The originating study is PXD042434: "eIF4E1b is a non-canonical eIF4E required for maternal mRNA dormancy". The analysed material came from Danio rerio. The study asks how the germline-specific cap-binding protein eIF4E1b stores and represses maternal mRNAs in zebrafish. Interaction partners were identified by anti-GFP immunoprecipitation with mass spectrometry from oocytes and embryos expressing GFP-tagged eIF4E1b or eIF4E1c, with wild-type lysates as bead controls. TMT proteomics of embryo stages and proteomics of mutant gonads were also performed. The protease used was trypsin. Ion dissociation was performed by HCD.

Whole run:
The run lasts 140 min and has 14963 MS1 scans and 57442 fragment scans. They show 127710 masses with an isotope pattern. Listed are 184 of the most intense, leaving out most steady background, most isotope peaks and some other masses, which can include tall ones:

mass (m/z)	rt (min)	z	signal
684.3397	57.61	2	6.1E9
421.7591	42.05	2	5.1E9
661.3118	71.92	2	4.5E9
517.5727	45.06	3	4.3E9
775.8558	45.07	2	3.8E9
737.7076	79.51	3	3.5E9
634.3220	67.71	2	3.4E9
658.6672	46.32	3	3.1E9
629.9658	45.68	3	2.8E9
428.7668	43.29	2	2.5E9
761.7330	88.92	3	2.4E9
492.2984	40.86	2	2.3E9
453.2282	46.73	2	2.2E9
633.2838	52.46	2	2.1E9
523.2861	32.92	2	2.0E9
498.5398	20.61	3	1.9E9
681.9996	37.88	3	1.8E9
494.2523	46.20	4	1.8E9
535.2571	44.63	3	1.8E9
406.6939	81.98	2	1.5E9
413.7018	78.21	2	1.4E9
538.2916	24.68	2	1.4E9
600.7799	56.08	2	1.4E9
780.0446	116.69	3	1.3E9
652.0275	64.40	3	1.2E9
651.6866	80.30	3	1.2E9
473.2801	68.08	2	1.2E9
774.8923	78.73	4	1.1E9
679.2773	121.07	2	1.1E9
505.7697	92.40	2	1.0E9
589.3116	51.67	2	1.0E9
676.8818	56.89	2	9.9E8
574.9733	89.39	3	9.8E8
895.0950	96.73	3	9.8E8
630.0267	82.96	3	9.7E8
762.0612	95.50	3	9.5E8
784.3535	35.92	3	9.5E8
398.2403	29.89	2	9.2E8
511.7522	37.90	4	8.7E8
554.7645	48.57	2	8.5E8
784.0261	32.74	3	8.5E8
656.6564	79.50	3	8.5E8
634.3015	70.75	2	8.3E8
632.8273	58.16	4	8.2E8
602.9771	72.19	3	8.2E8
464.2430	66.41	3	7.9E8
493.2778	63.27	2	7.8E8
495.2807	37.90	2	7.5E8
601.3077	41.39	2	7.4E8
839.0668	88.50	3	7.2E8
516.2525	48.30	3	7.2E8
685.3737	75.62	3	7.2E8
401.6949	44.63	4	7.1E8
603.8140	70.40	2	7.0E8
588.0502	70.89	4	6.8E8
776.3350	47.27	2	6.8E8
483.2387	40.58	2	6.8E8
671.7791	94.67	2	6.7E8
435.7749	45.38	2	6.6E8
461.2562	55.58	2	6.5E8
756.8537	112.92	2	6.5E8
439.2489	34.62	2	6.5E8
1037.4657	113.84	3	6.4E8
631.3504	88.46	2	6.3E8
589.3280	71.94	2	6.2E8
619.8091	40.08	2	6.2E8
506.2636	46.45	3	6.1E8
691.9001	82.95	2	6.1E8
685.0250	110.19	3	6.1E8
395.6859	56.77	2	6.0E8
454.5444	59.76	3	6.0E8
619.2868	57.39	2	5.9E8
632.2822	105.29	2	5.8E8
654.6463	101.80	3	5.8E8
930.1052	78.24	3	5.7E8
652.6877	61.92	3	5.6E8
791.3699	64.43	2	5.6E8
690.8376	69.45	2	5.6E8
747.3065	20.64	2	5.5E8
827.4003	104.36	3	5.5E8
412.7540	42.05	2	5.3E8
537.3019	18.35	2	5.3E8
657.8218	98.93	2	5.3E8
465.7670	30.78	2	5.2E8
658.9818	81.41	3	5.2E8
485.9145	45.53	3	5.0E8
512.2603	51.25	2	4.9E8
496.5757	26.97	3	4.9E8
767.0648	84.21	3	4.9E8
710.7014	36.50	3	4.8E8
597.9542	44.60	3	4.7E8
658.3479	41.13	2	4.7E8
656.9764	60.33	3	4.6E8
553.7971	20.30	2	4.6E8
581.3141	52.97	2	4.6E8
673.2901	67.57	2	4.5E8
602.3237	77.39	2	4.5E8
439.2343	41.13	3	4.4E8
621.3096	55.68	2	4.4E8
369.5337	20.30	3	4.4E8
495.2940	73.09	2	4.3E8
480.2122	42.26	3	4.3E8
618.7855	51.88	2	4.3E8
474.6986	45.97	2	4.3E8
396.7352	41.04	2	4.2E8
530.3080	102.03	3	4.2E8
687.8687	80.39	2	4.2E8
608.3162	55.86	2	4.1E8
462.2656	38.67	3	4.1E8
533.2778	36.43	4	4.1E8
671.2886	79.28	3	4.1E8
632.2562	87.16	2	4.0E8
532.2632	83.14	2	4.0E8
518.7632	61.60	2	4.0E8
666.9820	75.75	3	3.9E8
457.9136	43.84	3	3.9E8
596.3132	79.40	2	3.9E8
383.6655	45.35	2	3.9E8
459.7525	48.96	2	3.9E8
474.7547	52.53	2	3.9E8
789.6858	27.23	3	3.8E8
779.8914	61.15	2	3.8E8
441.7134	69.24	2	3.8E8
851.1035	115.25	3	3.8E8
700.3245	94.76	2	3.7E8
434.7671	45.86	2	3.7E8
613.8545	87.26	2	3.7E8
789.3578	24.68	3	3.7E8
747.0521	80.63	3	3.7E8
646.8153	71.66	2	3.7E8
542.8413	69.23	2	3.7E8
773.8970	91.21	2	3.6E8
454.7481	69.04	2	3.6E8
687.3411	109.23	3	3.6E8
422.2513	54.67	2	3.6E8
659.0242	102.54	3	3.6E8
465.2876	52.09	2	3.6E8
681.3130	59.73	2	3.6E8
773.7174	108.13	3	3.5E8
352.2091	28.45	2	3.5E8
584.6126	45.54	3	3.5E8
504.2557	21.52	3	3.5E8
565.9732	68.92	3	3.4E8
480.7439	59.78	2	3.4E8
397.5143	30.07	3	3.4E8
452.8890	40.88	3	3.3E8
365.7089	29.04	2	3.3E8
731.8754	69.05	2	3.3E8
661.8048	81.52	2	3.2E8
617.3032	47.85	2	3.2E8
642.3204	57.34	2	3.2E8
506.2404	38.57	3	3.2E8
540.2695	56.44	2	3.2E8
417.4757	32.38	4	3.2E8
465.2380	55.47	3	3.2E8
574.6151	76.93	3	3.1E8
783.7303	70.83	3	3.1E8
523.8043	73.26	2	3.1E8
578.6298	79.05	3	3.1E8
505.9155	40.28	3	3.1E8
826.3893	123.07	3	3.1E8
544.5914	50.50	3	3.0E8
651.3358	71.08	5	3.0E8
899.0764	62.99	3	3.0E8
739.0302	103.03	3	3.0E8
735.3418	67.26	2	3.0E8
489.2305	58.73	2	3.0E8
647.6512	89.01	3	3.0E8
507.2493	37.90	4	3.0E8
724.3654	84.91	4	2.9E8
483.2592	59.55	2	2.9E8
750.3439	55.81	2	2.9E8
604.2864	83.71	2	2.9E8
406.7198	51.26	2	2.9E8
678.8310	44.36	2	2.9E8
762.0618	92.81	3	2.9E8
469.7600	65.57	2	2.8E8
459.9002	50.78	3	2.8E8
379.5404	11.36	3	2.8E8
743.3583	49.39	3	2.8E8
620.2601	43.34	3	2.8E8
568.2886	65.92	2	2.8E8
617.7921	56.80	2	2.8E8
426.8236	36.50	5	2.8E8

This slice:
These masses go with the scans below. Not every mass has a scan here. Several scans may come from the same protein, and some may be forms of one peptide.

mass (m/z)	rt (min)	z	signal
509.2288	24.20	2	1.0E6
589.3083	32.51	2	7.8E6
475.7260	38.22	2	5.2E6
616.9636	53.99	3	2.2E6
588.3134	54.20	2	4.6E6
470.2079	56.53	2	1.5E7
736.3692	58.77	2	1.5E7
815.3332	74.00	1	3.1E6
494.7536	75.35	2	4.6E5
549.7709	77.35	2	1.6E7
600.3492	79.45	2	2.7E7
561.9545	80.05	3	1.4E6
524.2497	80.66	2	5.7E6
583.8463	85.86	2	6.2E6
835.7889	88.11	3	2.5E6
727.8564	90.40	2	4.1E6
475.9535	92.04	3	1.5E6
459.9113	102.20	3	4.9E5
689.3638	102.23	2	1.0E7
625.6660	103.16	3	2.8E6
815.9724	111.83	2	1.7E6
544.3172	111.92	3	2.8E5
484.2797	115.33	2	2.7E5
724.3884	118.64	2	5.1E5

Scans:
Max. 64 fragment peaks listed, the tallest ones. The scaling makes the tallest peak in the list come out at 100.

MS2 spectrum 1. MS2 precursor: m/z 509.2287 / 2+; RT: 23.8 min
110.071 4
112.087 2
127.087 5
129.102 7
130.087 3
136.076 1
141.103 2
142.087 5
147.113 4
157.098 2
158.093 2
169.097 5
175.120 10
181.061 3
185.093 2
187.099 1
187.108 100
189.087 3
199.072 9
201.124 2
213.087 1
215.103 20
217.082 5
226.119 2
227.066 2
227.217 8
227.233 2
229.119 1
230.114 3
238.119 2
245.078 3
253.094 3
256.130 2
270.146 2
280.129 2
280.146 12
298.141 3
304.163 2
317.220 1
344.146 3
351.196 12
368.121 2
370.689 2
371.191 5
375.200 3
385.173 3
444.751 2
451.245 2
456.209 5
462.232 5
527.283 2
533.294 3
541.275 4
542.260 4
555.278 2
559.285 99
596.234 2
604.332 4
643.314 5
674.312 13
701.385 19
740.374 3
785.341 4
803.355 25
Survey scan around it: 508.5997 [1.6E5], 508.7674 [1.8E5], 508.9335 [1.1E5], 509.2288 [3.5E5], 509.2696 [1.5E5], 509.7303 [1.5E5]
Proposed peptide: DVEDPSAER
Match probability: 0.99
Protein: Vitellogenin 2 (vtg2, Q1MTC4)
Peaks accounted for: 187.108 is a2; 559.285 is y5; 803.355 is y7; 215.103 is b2; 674.312 is y6; 280.146 is y5++; 175.120 is y1; 462.232 is y4; 541.275 is y5-H2O; 785.341 is y7-H2O; 542.260 is y5-NH3; 344.146 is b3; 245.078 is ED internal; 385.173 is PSAE internal; 375.200 is y3; 158.093 is y1-NH3; 185.093 is PS internal; 227.066 is ED-H2O internal; 201.124 is VE-CO internal; 238.119 is PSA-H2O internal; 157.098 is PS-CO internal; 112.087 is Imm-R-NH3; 256.130 is PSA internal; 304.163 is y2; 213.087 is DP internal; 229.119 is VE internal
Probable second peptide in the scan: ESVPASEAVK (2+), giving 147.113 is y1; 217.082 is b2; 317.220 is y3; 533.294 is y5; 604.332 is y6; 701.385 is y7

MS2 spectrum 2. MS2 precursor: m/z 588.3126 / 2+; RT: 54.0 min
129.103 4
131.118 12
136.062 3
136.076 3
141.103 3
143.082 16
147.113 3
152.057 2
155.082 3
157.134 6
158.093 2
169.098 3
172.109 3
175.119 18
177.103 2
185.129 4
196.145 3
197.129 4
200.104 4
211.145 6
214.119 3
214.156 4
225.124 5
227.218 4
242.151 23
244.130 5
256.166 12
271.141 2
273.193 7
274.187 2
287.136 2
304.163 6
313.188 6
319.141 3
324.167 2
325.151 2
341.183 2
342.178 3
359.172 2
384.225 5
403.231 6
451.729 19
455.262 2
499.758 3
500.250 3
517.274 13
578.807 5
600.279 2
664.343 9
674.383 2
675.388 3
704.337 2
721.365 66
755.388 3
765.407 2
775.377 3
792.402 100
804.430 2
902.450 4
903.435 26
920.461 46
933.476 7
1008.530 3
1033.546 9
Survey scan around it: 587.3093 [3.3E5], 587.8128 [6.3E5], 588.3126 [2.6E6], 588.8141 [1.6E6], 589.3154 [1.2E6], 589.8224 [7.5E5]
Proposed peptide: AALQAGFNVER
Match probability: 0.99
Protein: Vitellogenin 2 (vtg2, Q1MTC4)
Peaks accounted for: 792.402 is y7; 721.365 is y6; 920.461 is y8; 903.435 is y8-NH3; 242.151 is LQ internal; 451.729 is y8-H2O++; 175.119 is y1; 143.082 is b2; 517.274 is y4; 256.166 is b3; 664.343 is y5; 1033.546 is y9; 304.163 is y2; 313.188 is ALQ internal; 157.134 is AL-CO internal; 403.231 is y3; 384.225 is b4; 200.104 is QA internal; 214.156 is LQ-CO internal; 902.450 is y8-H2O; 185.129 is AL internal; 500.250 is y4-NH3; 319.141 is GFN internal; 214.119 is NV internal; 172.109 is QA-CO internal; 755.388 is b8-H2O; 775.377 is y7-NH3; 704.337 is y6-NH3; 287.136 is y2-NH3; 455.262 is b5; 158.093 is y1-NH3

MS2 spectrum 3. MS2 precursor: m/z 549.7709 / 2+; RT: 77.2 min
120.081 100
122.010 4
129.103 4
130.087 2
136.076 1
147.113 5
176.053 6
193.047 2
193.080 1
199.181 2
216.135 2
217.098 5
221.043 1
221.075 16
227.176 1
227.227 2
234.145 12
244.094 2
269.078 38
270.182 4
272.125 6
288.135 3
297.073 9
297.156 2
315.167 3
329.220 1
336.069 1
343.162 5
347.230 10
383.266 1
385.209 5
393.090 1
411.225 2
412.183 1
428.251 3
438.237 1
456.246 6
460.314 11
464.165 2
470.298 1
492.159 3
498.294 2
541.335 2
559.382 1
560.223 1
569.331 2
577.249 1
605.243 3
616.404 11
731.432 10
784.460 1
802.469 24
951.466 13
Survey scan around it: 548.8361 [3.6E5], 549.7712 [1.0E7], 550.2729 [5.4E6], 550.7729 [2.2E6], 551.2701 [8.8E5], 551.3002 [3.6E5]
Proposed peptide: FC[+45.9877]ADGVLLSK
Match probability: 0.90
Protein: Vitellogenin 2 (vtg2, Q1MTC4)
Peaks accounted for: 120.081 is Imm-F; 269.078 is a2; 802.469 is y8; 951.466 is y9; 234.145 is y2; 616.404 is y6; 460.314 is y4; 347.230 is y3; 731.432 is y7; 297.073 is b2; 272.125 is DGV internal; 343.162 is ADGV internal; 385.209 is DGVL internal; 147.113 is y1; 129.103 is y1-H2O; 270.182 is GVL internal; 216.135 is y2-H2O; 193.047 is C[+45.9877]A-CO internal; 130.087 is y1-NH3; 244.094 is ADG internal; 199.181 is LL-CO internal; 227.176 is LL internal; 393.090 is C[+45.9877]ADG internal; 784.460 is y8-H2O; 383.266 is GVLL internal; 559.382 is y5; 221.043 is C[+45.9877]A internal; 336.069 is C[+45.9877]AD internal; 329.220 is y3-H2O

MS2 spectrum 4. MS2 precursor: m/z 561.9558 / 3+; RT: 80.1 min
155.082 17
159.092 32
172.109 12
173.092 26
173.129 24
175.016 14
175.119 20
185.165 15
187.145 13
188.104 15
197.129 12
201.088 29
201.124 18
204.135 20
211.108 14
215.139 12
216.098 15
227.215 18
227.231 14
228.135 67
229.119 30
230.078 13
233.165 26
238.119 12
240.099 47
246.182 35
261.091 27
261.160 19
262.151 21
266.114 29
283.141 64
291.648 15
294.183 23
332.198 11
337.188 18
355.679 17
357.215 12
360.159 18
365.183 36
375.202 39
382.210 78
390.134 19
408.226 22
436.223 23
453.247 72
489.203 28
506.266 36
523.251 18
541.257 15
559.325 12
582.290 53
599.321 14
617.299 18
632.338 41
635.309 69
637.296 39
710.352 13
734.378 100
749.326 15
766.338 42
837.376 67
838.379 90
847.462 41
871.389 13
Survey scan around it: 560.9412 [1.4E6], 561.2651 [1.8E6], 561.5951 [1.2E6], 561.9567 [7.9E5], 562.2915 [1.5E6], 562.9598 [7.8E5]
Proposed peptide: VQFIASSIAENDNFK picked at isotope +1
Match probability: 0.99
Protein: Vitellogenin 2 (vtg2, Q1MTC4)
Peaks accounted for: 838.379 is y7 isotope; 837.376 is y7; 228.135 is b2; 766.338 is y6; 637.296 is y5; 375.202 is b3; 294.183 is y2; 408.226 is y3; 523.251 is y4; 211.108 is b2-NH3; 559.325 is b5

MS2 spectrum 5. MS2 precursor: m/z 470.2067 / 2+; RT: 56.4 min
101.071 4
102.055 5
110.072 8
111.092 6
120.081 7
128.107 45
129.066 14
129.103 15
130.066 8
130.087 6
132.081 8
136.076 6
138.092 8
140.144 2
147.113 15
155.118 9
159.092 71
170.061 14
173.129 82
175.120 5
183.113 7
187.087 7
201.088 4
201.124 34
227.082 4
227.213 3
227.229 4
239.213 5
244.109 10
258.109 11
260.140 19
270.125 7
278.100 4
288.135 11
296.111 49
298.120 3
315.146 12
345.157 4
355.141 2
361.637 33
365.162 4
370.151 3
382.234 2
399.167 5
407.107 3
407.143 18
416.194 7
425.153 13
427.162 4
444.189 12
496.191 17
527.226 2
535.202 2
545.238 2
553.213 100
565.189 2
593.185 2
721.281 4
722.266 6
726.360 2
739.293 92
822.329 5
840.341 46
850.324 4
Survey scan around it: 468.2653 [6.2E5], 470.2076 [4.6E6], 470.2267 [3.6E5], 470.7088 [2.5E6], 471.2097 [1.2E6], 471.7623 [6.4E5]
Proposed peptide: VTWGAEC[+45.9877]K
Match probability: 0.90
Protein: Vitellogenin 2 (vtg2, Q1MTC4)
Peaks accounted for: 553.213 is y5; 739.293 is y6; 173.129 is a2; 159.092 is Imm-W; 296.111 is y2; 840.341 is y7; 201.124 is b2; 361.637 is y6-NH3++; 260.140 is TW-CO internal; 407.143 is y3-H2O; 496.191 is y4; 129.103 is y1-H2O; 147.113 is y1; 129.066 is GA internal; 425.153 is y3; 444.189 is WGAE internal; 315.146 is WGA internal; 258.109 is GAE internal; 288.135 is TW internal; 244.109 is WG internal; 183.113 is b2-H2O; 270.125 is TW-H2O internal; 416.194 is TWGA internal; 722.266 is y6-NH3; 130.087 is y1-NH3; 102.055 is Imm-E; 822.329 is y7-H2O; 201.088 is AE internal; 278.100 is y2-H2O; 345.157 is TWG internal; 721.281 is y6-H2O; 101.071 is GA-CO internal; 407.107 is GAEC[+45.9877] internal; 370.151 is y6++; 535.202 is y5-H2O

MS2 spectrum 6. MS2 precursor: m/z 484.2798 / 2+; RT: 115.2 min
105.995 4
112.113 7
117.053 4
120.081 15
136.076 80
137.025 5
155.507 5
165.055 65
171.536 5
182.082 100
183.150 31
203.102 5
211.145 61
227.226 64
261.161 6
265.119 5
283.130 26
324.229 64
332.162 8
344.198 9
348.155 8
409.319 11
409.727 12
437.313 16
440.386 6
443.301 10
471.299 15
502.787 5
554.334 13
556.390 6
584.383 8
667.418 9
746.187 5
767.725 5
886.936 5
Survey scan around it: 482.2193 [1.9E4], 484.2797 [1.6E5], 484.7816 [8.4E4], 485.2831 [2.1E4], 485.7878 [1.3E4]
Proposed peptide: LPIIFTTY
Match probability: 0.99
Protein: Vitellogenin 2 (vtg2, Q1MTC4)
Peaks accounted for: 182.082 is y1; 136.076 is Imm-Y; 324.229 is b3; 211.145 is b2; 183.150 is a2; 283.130 is y2; 437.313 is b4; 120.081 is Imm-F; 471.299 is PIIF internal; 409.319 is a4; 667.418 is b6-H2O; 584.383 is b5; 556.390 is a5; 261.161 is IF internal; 265.119 is y2-H2O; 203.102 is TT internal

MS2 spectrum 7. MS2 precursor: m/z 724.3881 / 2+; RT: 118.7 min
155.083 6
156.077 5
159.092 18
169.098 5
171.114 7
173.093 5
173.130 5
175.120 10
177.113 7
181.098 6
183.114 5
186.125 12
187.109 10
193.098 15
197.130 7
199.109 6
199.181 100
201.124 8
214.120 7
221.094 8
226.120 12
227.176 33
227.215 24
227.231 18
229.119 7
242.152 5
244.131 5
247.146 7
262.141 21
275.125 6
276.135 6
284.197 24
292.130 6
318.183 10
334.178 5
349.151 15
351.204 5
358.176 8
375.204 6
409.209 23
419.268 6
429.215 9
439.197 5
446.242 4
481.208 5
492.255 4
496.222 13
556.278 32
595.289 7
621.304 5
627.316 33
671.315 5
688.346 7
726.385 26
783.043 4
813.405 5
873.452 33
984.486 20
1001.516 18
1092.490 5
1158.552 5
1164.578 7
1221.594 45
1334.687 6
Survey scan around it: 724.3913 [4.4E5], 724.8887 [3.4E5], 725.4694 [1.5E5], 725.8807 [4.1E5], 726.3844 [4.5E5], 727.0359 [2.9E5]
Proposed peptide: LLGYQFVAFFDK
Match probability: 0.99
Protein: Vitellogenin 2 (vtg2, Q1MTC4)
Peaks accounted for: 199.181 is a2; 1221.594 is y10; 227.176 is b2; 627.316 is y5; 873.452 is y7; 556.278 is y4; 726.385 is y6; 284.197 is b3; 409.209 is y3; 262.141 is y2; 984.486 is y8-NH3; 1001.516 is y8; 193.098 is GY-CO internal; 349.151 is GYQ internal; 496.222 is GYQF internal; 318.183 is FVA internal; 221.094 is GY internal; 171.114 is LG internal; 1164.578 is y9; 247.146 is FV internal; 1334.687 is y11; 292.130 is YQ internal; 375.204 is QFV internal; 276.135 is QF internal; 481.208 is AFFD internal; 439.197 is YQF internal; 334.178 is LGY internal; 244.131 is y2-H2O; 492.255 is y8-H2O++; 446.242 is QFVA internal

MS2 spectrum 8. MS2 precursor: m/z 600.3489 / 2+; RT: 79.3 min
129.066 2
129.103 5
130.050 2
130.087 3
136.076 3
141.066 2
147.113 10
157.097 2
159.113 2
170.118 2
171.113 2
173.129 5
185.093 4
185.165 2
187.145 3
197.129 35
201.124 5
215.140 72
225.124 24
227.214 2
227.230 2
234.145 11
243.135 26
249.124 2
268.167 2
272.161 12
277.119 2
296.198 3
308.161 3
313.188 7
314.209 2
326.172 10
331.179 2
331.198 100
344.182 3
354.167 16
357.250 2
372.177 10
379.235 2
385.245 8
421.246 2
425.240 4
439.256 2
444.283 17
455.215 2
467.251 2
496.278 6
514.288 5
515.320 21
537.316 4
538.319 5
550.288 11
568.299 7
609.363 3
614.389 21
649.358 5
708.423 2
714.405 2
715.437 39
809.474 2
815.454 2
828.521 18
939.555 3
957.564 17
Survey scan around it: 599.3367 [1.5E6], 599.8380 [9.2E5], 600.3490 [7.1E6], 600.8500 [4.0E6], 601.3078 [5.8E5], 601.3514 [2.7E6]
Proposed peptide: ELELTVALPSK
Match probability: 0.99
Protein: Vitellogenin 2 (vtg2, Q1MTC4)
Peaks accounted for: 331.198 is y3; 215.140 is a2; 715.437 is y7; 243.135 is b2; 225.124 is b2-H2O; 614.389 is y6; 515.320 is y5; 828.521 is y8; 444.283 is y4; 957.564 is y9; 354.167 is b3-H2O; 272.161 is TVA internal; 234.145 is y2; 372.177 is b3; 147.113 is y1; 385.245 is LTVA internal; 568.299 is b5-H2O; 313.188 is y3-H2O; 129.103 is y1-H2O; 173.129 is TV-CO internal; 201.124 is TV internal; 185.093 is PS internal; 344.182 is a3; 130.087 is y1-NH3; 939.555 is y9-H2O; 296.198 is LTV-H2O internal; 467.251 is b4-H2O; 157.097 is PS-CO internal; 171.113 is VA internal; 314.209 is LTV internal

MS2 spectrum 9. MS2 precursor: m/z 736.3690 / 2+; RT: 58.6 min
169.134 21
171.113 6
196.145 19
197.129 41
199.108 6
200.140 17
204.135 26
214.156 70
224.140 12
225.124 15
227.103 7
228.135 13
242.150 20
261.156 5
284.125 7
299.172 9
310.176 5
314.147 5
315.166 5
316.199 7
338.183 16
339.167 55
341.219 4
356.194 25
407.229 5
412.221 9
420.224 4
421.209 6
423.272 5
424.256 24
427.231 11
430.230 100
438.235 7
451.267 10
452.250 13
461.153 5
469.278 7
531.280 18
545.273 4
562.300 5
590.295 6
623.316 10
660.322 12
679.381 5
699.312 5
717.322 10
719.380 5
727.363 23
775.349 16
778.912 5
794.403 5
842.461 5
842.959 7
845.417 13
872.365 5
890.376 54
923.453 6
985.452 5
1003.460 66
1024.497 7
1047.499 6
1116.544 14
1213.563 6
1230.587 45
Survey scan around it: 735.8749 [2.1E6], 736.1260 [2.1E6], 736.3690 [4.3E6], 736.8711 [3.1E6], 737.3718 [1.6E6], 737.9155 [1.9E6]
Proposed peptide: QINIIDDETPEGK
Match probability: 0.99
Protein: Vitellogenin 2 (vtg2, Q1MTC4)
Peaks accounted for: 430.230 is y4; 214.156 is a2; 1003.460 is y9; 339.167 is b3-NH3; 890.376 is y8; 1230.587 is y11; 204.135 is y2; 356.194 is b3; 727.363 is precursor-H2O++; 242.150 is b2; 531.280 is y5; 200.140 is IN-CO internal; 338.183 is b3-H2O; 775.349 is y7; 225.124 is b2-NH3; 1116.544 is y10; 228.135 is IN internal; 452.250 is b4-NH3; 660.322 is y6; 224.140 is b2-H2O; 451.267 is b4-H2O; 412.221 is y4-H2O; 227.103 is PE internal; 469.278 is b4; 1024.497 is b9-H2O; 284.125 is PEG internal; 199.108 is TP internal; 1213.563 is y11-NH3; 171.113 is TP-CO internal; 923.453 is b8-H2O; 985.452 is y9-H2O; 794.403 is b7-H2O; 679.381 is b6-H2O; 461.153 is DDET internal; 872.365 is y8-H2O; 315.166 is y3-H2O; 341.219 is INI internal

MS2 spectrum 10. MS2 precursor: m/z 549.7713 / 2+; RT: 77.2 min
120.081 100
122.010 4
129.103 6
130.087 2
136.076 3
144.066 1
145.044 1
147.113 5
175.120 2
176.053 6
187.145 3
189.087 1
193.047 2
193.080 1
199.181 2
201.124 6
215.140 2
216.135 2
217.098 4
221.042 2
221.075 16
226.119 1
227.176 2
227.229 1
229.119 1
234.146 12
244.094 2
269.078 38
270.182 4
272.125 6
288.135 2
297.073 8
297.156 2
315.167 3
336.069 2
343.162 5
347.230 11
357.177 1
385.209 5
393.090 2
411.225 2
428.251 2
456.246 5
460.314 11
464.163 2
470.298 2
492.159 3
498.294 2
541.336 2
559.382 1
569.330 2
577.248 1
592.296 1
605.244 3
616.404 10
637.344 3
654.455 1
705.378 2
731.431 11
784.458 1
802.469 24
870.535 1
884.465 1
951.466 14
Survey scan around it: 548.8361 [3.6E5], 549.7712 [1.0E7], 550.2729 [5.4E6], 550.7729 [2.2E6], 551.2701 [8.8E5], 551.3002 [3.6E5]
Same precursor as scan 3 and at about the same time. The peaks in common include scan 3's y2, y3, y4, y5, y6, y7, y8 and y9.
Proposed peptide: FC[+45.9877]ADGVLLSK
Match probability: 0.90
Protein: Vitellogenin 2 (vtg2, Q1MTC4)
Peaks accounted for: 120.081 is Imm-F; 269.078 is a2; 802.469 is y8; 951.466 is y9; 234.146 is y2; 731.431 is y7; 460.314 is y4; 347.230 is y3; 616.404 is y6; 297.073 is b2; 272.125 is DGV internal; 129.103 is y1-H2O; 201.124 is LS internal; 147.113 is y1; 343.162 is ADGV internal; 385.209 is DGVL internal; 270.182 is GVL internal; 130.087 is y1-NH3; 199.181 is LL-CO internal; 244.094 is ADG internal; 216.135 is y2-H2O; 193.047 is C[+45.9877]A-CO internal; 221.042 is C[+45.9877]A internal; 227.176 is LL internal; 393.090 is C[+45.9877]ADG internal; 336.069 is C[+45.9877]AD internal; 784.458 is y8-H2O; 559.382 is y5

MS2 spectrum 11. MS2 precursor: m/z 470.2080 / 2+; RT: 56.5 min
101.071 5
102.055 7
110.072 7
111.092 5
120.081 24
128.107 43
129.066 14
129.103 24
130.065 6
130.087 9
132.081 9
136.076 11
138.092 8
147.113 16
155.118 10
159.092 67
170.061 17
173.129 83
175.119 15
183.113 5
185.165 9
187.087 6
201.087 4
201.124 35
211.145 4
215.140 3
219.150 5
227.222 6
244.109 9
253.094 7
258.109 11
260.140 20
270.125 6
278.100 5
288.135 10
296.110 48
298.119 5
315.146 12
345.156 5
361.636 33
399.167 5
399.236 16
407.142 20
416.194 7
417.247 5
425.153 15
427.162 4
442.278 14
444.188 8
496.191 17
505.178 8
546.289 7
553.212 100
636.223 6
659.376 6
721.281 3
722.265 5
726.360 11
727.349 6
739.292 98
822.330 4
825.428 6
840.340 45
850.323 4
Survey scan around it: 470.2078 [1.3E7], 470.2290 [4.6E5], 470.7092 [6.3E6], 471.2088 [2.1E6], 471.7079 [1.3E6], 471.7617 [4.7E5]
Same precursor as scan 5 and at about the same time. Shared peaks include that scan's b2, y1, y2, y3, y4, y5, y6 and y7.
Proposed peptide: VTWGAEC[+45.9877]K
Match probability: 0.90
Protein: Vitellogenin 2 (vtg2, Q1MTC4)
Peaks accounted for: 553.212 is y5; 739.292 is y6; 173.129 is a2; 159.092 is Imm-W; 296.110 is y2; 840.340 is y7; 201.124 is b2; 361.636 is y6-NH3++; 129.103 is y1-H2O; 407.142 is y3-H2O; 260.140 is TW-CO internal; 496.191 is y4; 147.113 is y1; 425.153 is y3; 129.066 is GA internal; 315.146 is WGA internal; 258.109 is GAE internal; 288.135 is TW internal; 244.109 is WG internal; 130.087 is y1-NH3; 444.188 is WGAE internal; 102.055 is Imm-E; 416.194 is TWGA internal; 270.125 is TW-H2O internal; 183.113 is b2-H2O; 278.100 is y2-H2O; 722.265 is y6-NH3; 345.156 is TWG internal; 101.071 is GA-CO internal; 822.330 is y7-H2O; 201.087 is AE internal; 721.281 is y6-H2O

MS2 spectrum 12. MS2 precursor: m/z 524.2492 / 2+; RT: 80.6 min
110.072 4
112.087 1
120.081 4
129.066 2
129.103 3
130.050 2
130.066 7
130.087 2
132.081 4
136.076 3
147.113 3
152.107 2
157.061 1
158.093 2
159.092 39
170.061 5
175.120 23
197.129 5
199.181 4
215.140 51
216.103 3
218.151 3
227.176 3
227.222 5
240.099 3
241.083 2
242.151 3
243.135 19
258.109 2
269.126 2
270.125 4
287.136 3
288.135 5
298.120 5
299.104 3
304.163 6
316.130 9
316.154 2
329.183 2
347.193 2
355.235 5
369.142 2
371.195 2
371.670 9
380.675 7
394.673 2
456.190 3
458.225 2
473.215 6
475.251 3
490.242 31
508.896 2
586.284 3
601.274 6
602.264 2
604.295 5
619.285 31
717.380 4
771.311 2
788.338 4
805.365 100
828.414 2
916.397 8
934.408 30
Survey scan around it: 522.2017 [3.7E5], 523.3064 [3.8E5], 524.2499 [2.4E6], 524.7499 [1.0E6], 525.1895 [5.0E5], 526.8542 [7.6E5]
Proposed peptide: LEWEWER
Match probability: 0.99
Protein: Vitellogenin 2 (vtg2, Q1MTC4)
Peaks accounted for: 805.365 is y5; 215.140 is a2; 159.092 is Imm-W; 619.285 is y4; 490.242 is y3; 934.408 is y6; 175.120 is y1; 243.135 is b2; 316.130 is EW internal; 916.397 is y6-H2O; 304.163 is y2; 473.215 is y3-NH3; 601.274 is y4-H2O; 288.135 is EW-CO internal; 298.120 is EW-H2O internal; 788.338 is y5-NH3; 287.136 is y2-NH3; 158.093 is y1-NH3; 394.673 is y5-NH3++; 602.264 is y4-NH3; 112.087 is Imm-R-NH3
Probable second peptide in the scan: ILQLEEQLEQEAK (3+), giving 147.113 is y1; 218.151 is y2; 227.176 is b2; 347.193 is y3; 355.235 is b3; 475.251 is y4; 604.295 is y5; 717.380 is y6

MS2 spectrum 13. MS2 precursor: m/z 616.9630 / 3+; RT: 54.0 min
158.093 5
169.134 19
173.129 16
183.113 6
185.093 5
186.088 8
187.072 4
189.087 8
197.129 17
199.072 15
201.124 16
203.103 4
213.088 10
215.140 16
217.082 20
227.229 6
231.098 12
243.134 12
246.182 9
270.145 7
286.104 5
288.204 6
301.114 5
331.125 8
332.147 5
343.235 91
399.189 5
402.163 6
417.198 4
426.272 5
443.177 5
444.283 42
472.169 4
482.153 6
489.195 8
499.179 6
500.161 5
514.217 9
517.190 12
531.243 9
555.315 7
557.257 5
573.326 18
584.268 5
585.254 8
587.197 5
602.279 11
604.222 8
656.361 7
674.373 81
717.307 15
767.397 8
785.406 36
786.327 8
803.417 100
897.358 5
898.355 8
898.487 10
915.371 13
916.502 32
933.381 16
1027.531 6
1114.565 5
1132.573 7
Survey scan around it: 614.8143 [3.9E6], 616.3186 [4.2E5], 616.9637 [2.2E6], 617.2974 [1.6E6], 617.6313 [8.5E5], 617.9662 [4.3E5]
Proposed peptide: LSSENADSEIETETPVK
Match probability: 0.99
Protein: Vitellogenin 2 (vtg2, Q1MTC4)
Peaks accounted for: 803.417 is y7; 343.235 is y3; 674.373 is y6; 444.283 is y4; 785.406 is y7-H2O; 916.502 is y8; 217.082 is SE internal; 169.134 is PV-CO internal; 573.326 is y5; 197.129 is PV internal; 173.129 is a2; 215.140 is EI-CO internal; 201.124 is b2; 933.381 is b9; 717.307 is b7; 199.072 is SE-H2O internal; 915.371 is b9-H2O; 243.134 is EI internal; 231.098 is ET internal; 602.279 is b6; 213.088 is ET-H2O internal; 898.487 is y8-H2O; 246.182 is y2; 531.243 is b5; 514.217 is b5-NH3; 786.327 is b8-H2O; 186.088 is NA internal; 585.254 is b6-NH3; 189.087 is SE-CO internal; 331.125 is SEN internal; 555.315 is y5-H2O; 656.361 is y6-H2O; 1132.573 is y10; 270.145 is b3-H2O; 183.113 is b2-H2O; 1027.531 is y9-H2O; 402.163 is SENA internal; 301.114 is NAD internal; 1114.565 is y10-H2O; 399.189 is b4-H2O; 426.272 is y4-H2O; 584.268 is b6-H2O; 332.147 is TET internal; 158.093 is NA-CO internal; 417.198 is b4; 203.103 is ET-CO internal; 187.072 is AD internal

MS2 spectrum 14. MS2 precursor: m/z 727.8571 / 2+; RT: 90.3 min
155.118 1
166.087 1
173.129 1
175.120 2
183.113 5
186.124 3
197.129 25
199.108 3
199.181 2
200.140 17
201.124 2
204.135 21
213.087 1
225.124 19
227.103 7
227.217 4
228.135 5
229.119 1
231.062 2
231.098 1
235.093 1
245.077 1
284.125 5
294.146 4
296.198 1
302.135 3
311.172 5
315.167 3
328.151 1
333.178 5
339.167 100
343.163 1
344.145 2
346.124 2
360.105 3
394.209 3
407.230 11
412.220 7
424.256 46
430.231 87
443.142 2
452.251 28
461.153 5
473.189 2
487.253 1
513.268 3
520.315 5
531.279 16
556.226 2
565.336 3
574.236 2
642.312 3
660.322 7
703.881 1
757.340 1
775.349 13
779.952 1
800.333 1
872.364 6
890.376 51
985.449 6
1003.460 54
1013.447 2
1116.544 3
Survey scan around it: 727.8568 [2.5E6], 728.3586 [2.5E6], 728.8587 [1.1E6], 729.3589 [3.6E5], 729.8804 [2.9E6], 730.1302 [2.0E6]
Compared with scan 9, this peptide measures about 17.02 Da lighter. The peaks in common include scan 9's y2, y4, y5, y6, y7, y8, y9 and y10. Shifted by that mass: scan 9's b2 to 225.124, b3 to 339.167, b4 to 452.251.
Proposed peptide: (pyro)-QINIIDDETPEGK
Match probability: 0.99
Protein: Vitellogenin 2 (vtg2, Q1MTC4)
Peaks accounted for: 339.167 is b3; 430.231 is y4; 1003.460 is y9; 890.376 is y8; 424.256 is a4; 452.251 is b4; 197.129 is a2; 204.135 is y2; 225.124 is b2; 200.140 is IN-CO internal; 531.279 is y5; 775.349 is y7; 412.220 is y4-H2O; 227.103 is PE internal; 660.322 is y6; 985.449 is y9-H2O; 872.364 is y8-H2O; 333.178 is y3; 228.135 is IN internal; 284.125 is PEG internal; 461.153 is DDET internal; 311.172 is a3; 1116.544 is y10; 642.312 is y6-H2O; 315.167 is y3-H2O; 199.108 is TP internal; 186.124 is y2-H2O; 565.336 is b5; 360.105 is DDE internal; 513.268 is y5-H2O; 346.124 is DET internal; 201.124 is ID-CO internal; 473.189 is IDDE internal; 231.062 is DD internal; 344.145 is IDD internal; 229.119 is ID internal; 757.340 is y7-H2O; 245.077 is DE internal; 231.098 is ET internal; 213.087 is ET-H2O internal; 328.151 is ETP internal

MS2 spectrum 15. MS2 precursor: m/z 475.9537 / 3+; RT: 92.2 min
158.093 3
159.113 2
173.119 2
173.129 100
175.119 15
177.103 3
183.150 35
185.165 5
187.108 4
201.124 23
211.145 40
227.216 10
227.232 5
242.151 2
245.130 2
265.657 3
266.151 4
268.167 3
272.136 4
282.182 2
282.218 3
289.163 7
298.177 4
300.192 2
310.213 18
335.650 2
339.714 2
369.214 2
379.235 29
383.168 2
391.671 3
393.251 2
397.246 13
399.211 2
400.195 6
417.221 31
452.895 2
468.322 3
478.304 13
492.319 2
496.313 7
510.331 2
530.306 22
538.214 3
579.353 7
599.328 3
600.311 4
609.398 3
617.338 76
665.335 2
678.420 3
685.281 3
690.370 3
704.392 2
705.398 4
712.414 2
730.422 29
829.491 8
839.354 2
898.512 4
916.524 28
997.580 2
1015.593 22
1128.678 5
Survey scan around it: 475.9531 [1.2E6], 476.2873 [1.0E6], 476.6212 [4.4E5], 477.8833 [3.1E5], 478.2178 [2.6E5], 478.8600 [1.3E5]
Proposed peptide: TVPLVSVLSLQNR
Match probability: 0.99
Protein: Vitellogenin 2 (vtg2, Q1MTC4)
Peaks accounted for: 173.129 is a2; 617.338 is y5; 211.145 is PL internal; 183.150 is PL-CO internal; 417.221 is y3; 730.422 is y6; 916.524 is y8; 201.124 is b2; 1015.593 is y9; 530.306 is y4; 310.213 is VPL internal; 175.119 is y1; 397.246 is PLVS internal; 829.491 is y7; 579.353 is b6-H2O; 289.163 is y2; 496.313 is PLVSV internal; 400.195 is y3-NH3; 1128.678 is y10; 272.136 is y2-NH3; 898.512 is y8-H2O; 298.177 is b3; 600.311 is y5-NH3; 187.108 is VS internal; 265.657 is y4++; 609.398 is PLVSVL internal; 158.093 is y1-NH3; 678.420 is b7-H2O; 599.328 is y5-H2O; 712.414 is y6-H2O; 510.331 is b5; 242.151 is LQ internal; 393.251 is b4-H2O; 300.192 is LVS internal; 492.319 is b5-H2O; 399.211 is y3-H2O; 997.580 is y9-H2O; 159.113 is VS-CO internal; 282.182 is LVS-H2O internal

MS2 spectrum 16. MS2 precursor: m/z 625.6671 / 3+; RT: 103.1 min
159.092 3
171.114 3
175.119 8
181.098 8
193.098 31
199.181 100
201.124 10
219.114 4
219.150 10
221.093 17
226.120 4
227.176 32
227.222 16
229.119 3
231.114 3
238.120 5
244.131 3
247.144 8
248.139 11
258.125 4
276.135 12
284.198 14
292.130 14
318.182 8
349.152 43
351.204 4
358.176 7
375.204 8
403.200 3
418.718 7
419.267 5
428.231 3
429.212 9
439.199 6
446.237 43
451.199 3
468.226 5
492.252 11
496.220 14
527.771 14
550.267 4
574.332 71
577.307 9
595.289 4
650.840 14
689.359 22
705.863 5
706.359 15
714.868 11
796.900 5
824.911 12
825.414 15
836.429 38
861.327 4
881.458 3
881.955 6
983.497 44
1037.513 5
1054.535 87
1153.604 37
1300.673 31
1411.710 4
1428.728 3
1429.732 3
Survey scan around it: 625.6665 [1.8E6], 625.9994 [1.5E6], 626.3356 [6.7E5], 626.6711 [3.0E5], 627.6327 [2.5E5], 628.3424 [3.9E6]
Compared with scan 7, this peptide measures about 427.22 Da heavier. The peaks in common include that scan's b2 and b3. Moved by the same mass: that scan's y2 to 689.359 (y6 here), y3 to 836.429 (y7 here), y4 to 983.497 (y8 here), y5 to 1054.535 (y9 here), y6 to 1153.604 (y10 here).
Proposed peptide: LLGYQFVAFFDKPSSR
Match probability: 0.99
Protein: Vitellogenin 2 (vtg2, Q1MTC4)
Peaks accounted for: 199.181 is a2; 1054.535 is y9; 574.332 is y5; 983.497 is y8; 446.237 is y4; 349.152 is GYQ internal; 836.429 is y7; 1153.604 is y10; 227.176 is b2; 193.098 is GY-CO internal; 1300.673 is y11; 689.359 is y6; 221.093 is GY internal; 706.359 is y12-NH3++; 825.414 is y14++ isotope; 650.840 is y11++; 292.130 is YQ internal; 284.198 is b3; 496.220 is GYQF internal; 527.771 is y9++; 276.135 is QF internal; 824.911 is y14++; 492.252 is y8++; 248.139 is QF-CO internal; 714.868 is y12++; 219.150 is FV-CO internal; 577.307 is y10++; 429.212 is y4-NH3; 247.144 is FV internal; 175.119 is y1; 375.204 is QFV internal; 318.182 is FVA internal; 418.718 is y7++; 881.955 is y15++ isotope; 439.199 is YQF internal; 705.863 is y12-H2O++; 1037.513 is y9-NH3; 1411.710 is y12-NH3; 219.114 is AF internal; 171.114 is LG internal; 1429.732 is y12 isotope; 881.458 is y15++; 1428.728 is y12; 428.231 is y4-H2O; 244.131 is DK internal

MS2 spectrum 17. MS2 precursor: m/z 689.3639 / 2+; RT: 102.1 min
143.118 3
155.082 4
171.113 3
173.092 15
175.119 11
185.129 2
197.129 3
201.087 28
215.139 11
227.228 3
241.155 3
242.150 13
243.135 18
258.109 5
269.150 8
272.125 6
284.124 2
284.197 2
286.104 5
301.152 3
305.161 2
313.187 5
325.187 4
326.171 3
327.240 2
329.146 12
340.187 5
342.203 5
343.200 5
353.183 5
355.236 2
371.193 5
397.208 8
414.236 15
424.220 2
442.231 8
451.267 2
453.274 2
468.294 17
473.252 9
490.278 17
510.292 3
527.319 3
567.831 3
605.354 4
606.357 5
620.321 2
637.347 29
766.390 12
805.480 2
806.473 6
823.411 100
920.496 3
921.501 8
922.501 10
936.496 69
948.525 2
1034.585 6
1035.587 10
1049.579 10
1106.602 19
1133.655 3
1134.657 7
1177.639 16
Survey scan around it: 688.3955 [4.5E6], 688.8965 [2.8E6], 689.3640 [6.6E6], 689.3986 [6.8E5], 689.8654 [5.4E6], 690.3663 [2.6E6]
Proposed peptide: AEAGLLGEFPAFR
Match probability: 0.99
Protein: Vitellogenin 2 (vtg2, Q1MTC4)
Peaks accounted for: 823.411 is y7; 936.496 is y8; 637.347 is y5; 201.087 is b2; 1106.602 is y10; 490.278 is y4; 1177.639 is y11; 173.092 is a2; 414.236 is a5; 242.150 is AGL internal; 766.390 is y6; 329.146 is b4; 175.119 is y1; 1049.579 is y9; 473.252 is y4-NH3; 442.231 is b5; 272.125 is b3; 371.193 is EAGL internal; 258.109 is EAG internal; 171.113 is GL internal; 143.118 is GL-CO internal; 301.152 is a4; 284.197 is GLL internal; 620.321 is y5-NH3; 424.220 is b5-H2O; 355.236 is AGLL internal; 305.161 is y2-NH3

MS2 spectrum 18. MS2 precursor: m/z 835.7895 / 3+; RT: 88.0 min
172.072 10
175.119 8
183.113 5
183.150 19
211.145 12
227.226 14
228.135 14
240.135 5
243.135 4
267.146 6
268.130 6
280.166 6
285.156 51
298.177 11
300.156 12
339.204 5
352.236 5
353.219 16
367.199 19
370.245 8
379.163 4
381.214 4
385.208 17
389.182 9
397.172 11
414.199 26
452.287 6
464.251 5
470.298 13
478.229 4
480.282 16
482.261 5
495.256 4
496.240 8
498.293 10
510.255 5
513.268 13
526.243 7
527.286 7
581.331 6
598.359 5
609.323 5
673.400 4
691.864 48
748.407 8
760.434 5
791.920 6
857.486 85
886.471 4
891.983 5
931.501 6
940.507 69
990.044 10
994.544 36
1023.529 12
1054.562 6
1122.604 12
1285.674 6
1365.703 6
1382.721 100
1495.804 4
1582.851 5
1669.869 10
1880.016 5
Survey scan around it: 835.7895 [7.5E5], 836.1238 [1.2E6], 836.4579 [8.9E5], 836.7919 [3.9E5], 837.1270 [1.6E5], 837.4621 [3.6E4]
Proposed peptide: INGLEVPISSLPYQHPSGSIQIR
Match probability: 0.99
Protein: Vitellogenin 2 (vtg2, Q1MTC4)
Peaks accounted for: 1382.721 is y12; 857.486 is y8; 940.507 is y17++; 285.156 is b3; 691.864 is y12++; 994.544 is y9; 414.199 is NGLE internal; 183.150 is PI-CO internal; 385.208 is PISS internal; 228.135 is b2; 300.156 is GLE internal; 211.145 is PI internal; 1122.604 is y10; 298.177 is PIS internal; 498.293 is PISSL internal; 1669.869 is y15; 172.072 is NG internal; 990.044 is y18++; 389.182 is PYQ internal; 748.407 is y13++; 175.119 is y1; 527.286 is b5; 526.243 is PYQH internal; 1285.674 is y11; 1054.562 is y19++; 791.920 is y14++; 280.166 is PIS-H2O internal; 1365.703 is y12-NH3; 931.501 is y17-H2O++; 267.146 is b3-H2O; 268.130 is b3-NH3; 760.434 is y7; 510.255 is b5-NH3; 891.983 is y16++; 1880.016 is y17; 609.323 is b6-NH3; 1582.851 is y14; 673.400 is y6; 1495.804 is y13; 381.214 is b4-NH3; 243.135 is LE internal

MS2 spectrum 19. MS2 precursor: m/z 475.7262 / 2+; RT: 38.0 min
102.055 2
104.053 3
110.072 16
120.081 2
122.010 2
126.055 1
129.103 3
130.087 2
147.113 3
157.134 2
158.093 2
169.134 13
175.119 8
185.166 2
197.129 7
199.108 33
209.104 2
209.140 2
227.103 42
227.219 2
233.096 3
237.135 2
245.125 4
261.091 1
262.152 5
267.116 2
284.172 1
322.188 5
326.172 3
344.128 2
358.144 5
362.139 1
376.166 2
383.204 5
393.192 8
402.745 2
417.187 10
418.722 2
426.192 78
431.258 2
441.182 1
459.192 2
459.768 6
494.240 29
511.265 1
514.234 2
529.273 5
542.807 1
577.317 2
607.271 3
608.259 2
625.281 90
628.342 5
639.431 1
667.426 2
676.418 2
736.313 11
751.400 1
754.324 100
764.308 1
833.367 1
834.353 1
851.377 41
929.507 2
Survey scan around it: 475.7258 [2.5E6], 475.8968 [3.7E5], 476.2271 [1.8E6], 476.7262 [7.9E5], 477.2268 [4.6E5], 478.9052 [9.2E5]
Proposed peptide: VPEMTMSR
Match probability: 0.99
Protein: Vitellogenin 2 (vtg2, Q1MTC4)
Peaks accounted for: 754.324 is y6; 625.281 is y5; 426.192 is y7++; 227.103 is PE internal; 851.377 is y7; 199.108 is PE-CO internal; 494.240 is y4; 169.134 is a2; 736.313 is y6-H2O; 417.187 is y7-H2O++; 393.192 is y3; 175.119 is y1; 197.129 is b2; 358.144 is PEM internal; 262.152 is y2; 245.125 is y2-NH3; 233.096 is MT internal; 104.053 is Imm-M; 326.172 is b3; 607.271 is y5-H2O; 376.166 is y3-NH3; 459.192 is PEMT internal; 608.259 is y5-NH3; 158.093 is y1-NH3; 102.055 is Imm-E; 344.128 is EMT-H2O internal; 834.353 is y7-NH3; 261.091 is EM internal; 833.367 is y7-H2O; 362.139 is EMT internal

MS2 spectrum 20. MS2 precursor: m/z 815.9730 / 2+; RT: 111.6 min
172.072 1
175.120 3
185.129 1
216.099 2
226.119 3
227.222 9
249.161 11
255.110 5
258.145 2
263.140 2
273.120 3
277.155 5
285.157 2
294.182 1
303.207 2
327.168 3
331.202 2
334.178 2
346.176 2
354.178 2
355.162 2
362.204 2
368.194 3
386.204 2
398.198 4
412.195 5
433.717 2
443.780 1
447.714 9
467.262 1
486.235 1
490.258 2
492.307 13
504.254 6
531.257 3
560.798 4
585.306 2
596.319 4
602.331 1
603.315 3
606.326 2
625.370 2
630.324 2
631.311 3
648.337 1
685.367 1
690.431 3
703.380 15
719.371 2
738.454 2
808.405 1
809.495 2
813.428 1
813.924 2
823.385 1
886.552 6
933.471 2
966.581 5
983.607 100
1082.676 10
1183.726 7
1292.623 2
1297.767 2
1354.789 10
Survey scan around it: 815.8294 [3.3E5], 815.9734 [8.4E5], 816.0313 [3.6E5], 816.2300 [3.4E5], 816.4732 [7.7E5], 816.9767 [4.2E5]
Proposed peptide: YLGNTVPPVFAIIAR
Match probability: 0.99
Protein: Vitellogenin 2 (vtg2, Q1MTC4)
Peaks accounted for: 983.607 is y9; 492.307 is y9++; 249.161 is a2; 1354.789 is y13; 1082.676 is y10; 1183.726 is y11; 886.552 is y8; 255.110 is GNT-H2O internal; 277.155 is b2; 966.581 is y9-NH3; 273.120 is GNT internal; 175.120 is y1; 531.257 is b5-H2O; 690.431 is y6; 631.311 is b6-NH3; 625.370 is PPVFAI internal; 630.324 is b6-H2O; 285.157 is LGN internal; 216.099 is NT internal; 334.178 is b3; 386.204 is LGNT internal; 1297.767 is y12; 648.337 is b6; 172.072 is GN internal; 185.129 is AI internal; 443.780 is y8++; 294.182 is VPP internal

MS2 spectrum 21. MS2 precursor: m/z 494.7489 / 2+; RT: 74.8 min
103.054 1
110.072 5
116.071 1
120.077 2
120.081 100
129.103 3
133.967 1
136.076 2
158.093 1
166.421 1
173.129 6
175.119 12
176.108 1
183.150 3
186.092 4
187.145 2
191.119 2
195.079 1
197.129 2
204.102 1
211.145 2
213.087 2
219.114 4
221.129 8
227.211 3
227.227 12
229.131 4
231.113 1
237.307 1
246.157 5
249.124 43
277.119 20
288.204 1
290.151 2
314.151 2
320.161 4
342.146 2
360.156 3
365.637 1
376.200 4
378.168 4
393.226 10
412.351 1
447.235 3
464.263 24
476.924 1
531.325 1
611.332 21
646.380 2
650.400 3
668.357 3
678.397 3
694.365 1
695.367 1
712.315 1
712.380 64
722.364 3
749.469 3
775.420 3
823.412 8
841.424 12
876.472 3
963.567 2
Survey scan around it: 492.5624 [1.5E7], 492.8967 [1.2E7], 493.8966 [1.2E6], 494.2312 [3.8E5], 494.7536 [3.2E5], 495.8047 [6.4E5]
Proposed peptide: FETFAFAR
Match probability: 0.99
Protein: Vitellogenin 2 (vtg2, Q1MTC4)
Peaks accounted for: 120.081 is Imm-F; 712.380 is y6; 249.124 is a2; 464.263 is y4; 611.332 is y5; 277.119 is b2; 841.424 is y7; 175.119 is y1; 393.226 is y3; 823.412 is y7-H2O; 246.157 is y2; 219.114 is FA internal; 376.200 is y3-NH3; 229.131 is y2-NH3; 320.161 is TFA internal; 378.168 is b3; 360.156 is b3-H2O; 447.235 is y4-NH3; 191.119 is FA-CO internal; 290.151 is AFA internal; 694.365 is y6-H2O; 158.093 is y1-NH3

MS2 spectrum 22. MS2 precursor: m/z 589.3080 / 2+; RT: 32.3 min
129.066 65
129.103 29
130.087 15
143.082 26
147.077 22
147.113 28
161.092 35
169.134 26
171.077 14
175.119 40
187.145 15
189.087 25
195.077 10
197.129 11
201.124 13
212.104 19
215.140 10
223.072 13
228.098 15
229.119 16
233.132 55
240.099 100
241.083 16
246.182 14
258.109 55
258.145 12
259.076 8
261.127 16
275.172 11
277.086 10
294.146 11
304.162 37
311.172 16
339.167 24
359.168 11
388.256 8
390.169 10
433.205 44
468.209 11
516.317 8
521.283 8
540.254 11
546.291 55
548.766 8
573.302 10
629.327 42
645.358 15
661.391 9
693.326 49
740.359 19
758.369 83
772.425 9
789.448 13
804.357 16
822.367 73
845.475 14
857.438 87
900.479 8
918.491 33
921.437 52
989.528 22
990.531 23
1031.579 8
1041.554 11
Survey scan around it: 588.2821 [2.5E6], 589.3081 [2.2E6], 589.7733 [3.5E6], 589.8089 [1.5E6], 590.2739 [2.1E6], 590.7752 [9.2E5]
Proposed peptide: STGSSLEQIQK
Match probability: 0.90
Protein: Vitellogenin 2 (vtg2, Q1MTC4)
Peaks accounted for: 161.092 is a2; 129.103 is y1-H2O; 147.113 is y1; 189.087 is b2; 990.531 is y9 isotope; 989.528 is y9; 645.358 is y5; 130.087 is y1-NH3; 228.098 is b3-H2O; 171.077 is b2-H2O; 845.475 is y7; 258.145 is y2-NH3; 275.172 is y2; 388.256 is y3; 516.317 is y4

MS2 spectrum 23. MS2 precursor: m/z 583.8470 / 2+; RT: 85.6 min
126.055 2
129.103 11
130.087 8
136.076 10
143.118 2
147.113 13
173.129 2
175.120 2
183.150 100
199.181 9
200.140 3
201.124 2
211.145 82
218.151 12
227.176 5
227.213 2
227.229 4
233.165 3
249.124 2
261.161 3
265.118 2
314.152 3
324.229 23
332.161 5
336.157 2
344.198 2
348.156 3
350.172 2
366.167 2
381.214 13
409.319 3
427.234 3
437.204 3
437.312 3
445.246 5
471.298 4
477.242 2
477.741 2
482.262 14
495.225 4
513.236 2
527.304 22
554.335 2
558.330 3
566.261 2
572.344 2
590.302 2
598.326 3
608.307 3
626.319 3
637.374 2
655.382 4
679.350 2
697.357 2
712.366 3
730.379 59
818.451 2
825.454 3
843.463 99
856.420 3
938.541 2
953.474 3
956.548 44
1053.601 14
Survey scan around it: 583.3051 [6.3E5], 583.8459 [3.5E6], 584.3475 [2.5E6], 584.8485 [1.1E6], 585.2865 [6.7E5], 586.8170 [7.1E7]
Compared with scan 6, this peptide measures about 199.13 Da heavier. Shared peaks include that scan's b2, b3 and b4. Moved by the same mass: that scan's y1 to 381.214 (y3 here), y2 to 482.262 (y4 here).
Proposed peptide: LPIIFTTYAK
Match probability: 0.99
Protein: Vitellogenin 2 (vtg2, Q1MTC4)
Peaks accounted for: 183.150 is a2; 843.463 is y7; 211.145 is b2; 730.379 is y6; 956.548 is y8; 324.229 is b3; 527.304 is y9++; 1053.601 is y9; 482.262 is y4; 147.113 is y1; 381.214 is y3; 218.151 is y2; 129.103 is y1-H2O; 136.076 is Imm-Y; 199.181 is II-CO internal; 130.087 is y1-NH3; 332.161 is FTT-H2O internal; 227.176 is II internal; 471.298 is PIIF internal; 437.312 is b4; 409.319 is a4; 712.366 is y6-H2O; 261.161 is IF internal; 200.140 is y2-H2O; 233.165 is IF-CO internal; 825.454 is y7-H2O; 437.204 is TTYA internal; 348.156 is TTY-H2O internal; 201.124 is y2-NH3; 350.172 is FTT internal; 513.236 is FTTY internal; 265.118 is TY internal; 249.124 is FT internal; 938.541 is y8-H2O; 336.157 is TYA internal; 572.344 is PIIFT internal; 366.167 is TTY internal

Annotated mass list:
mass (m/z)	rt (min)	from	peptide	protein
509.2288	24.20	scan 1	DVEDPSAER	vtg2
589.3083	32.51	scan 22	STGSSLEQIQK	vtg2
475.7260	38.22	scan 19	VPEMTMSR	vtg2
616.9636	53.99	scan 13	LSSENADSEIETETPVK	vtg2
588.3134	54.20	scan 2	AALQAGFNVER	vtg2
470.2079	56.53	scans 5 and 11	VTWGAEC[+45.9877]K	vtg2
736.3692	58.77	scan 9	QINIIDDETPEGK	vtg2
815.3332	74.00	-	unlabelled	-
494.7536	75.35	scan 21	FETFAFAR	vtg2
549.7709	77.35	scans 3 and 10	FC[+45.9877]ADGVLLSK	vtg2
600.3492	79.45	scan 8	ELELTVALPSK	vtg2
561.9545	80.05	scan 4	VQFIASSIAENDNFK picked at isotope +1	vtg2
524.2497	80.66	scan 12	LEWEWER	vtg2
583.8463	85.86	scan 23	LPIIFTTYAK	vtg2
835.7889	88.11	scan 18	INGLEVPISSLPYQHPSGSIQIR	vtg2
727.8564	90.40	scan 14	(pyro)-QINIIDDETPEGK	vtg2
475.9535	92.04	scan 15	TVPLVSVLSLQNR	vtg2
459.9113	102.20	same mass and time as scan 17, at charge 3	AEAGLLGEFPAFR	vtg2
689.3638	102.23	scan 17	AEAGLLGEFPAFR	vtg2
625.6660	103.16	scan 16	LLGYQFVAFFDKPSSR	vtg2
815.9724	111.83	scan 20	YLGNTVPPVFAIIAR	vtg2
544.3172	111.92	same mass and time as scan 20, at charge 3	YLGNTVPPVFAIIAR	vtg2
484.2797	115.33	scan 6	LPIIFTTY	vtg2
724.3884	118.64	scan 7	LLGYQFVAFFDK	vtg2

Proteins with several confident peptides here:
- Scans 1, 2, 3, 4, 5, 6, 7, 8, 9, 10, 11, 12, 13, 14, 15, 16, 17, 18, 19, 20, 21, 22 and 23: 20 peptides of Vitellogenin 2 (vtg2, Q1MTC4). These scans cover residues 913-942, 947-963, 1041-1053, 1146-1156, 1160-1174, 1182-1222, 1229-1236, 1244-1273, 1282-1292, 1299-1309, 1318-1325 and 1440-1462 of its 1631 residues.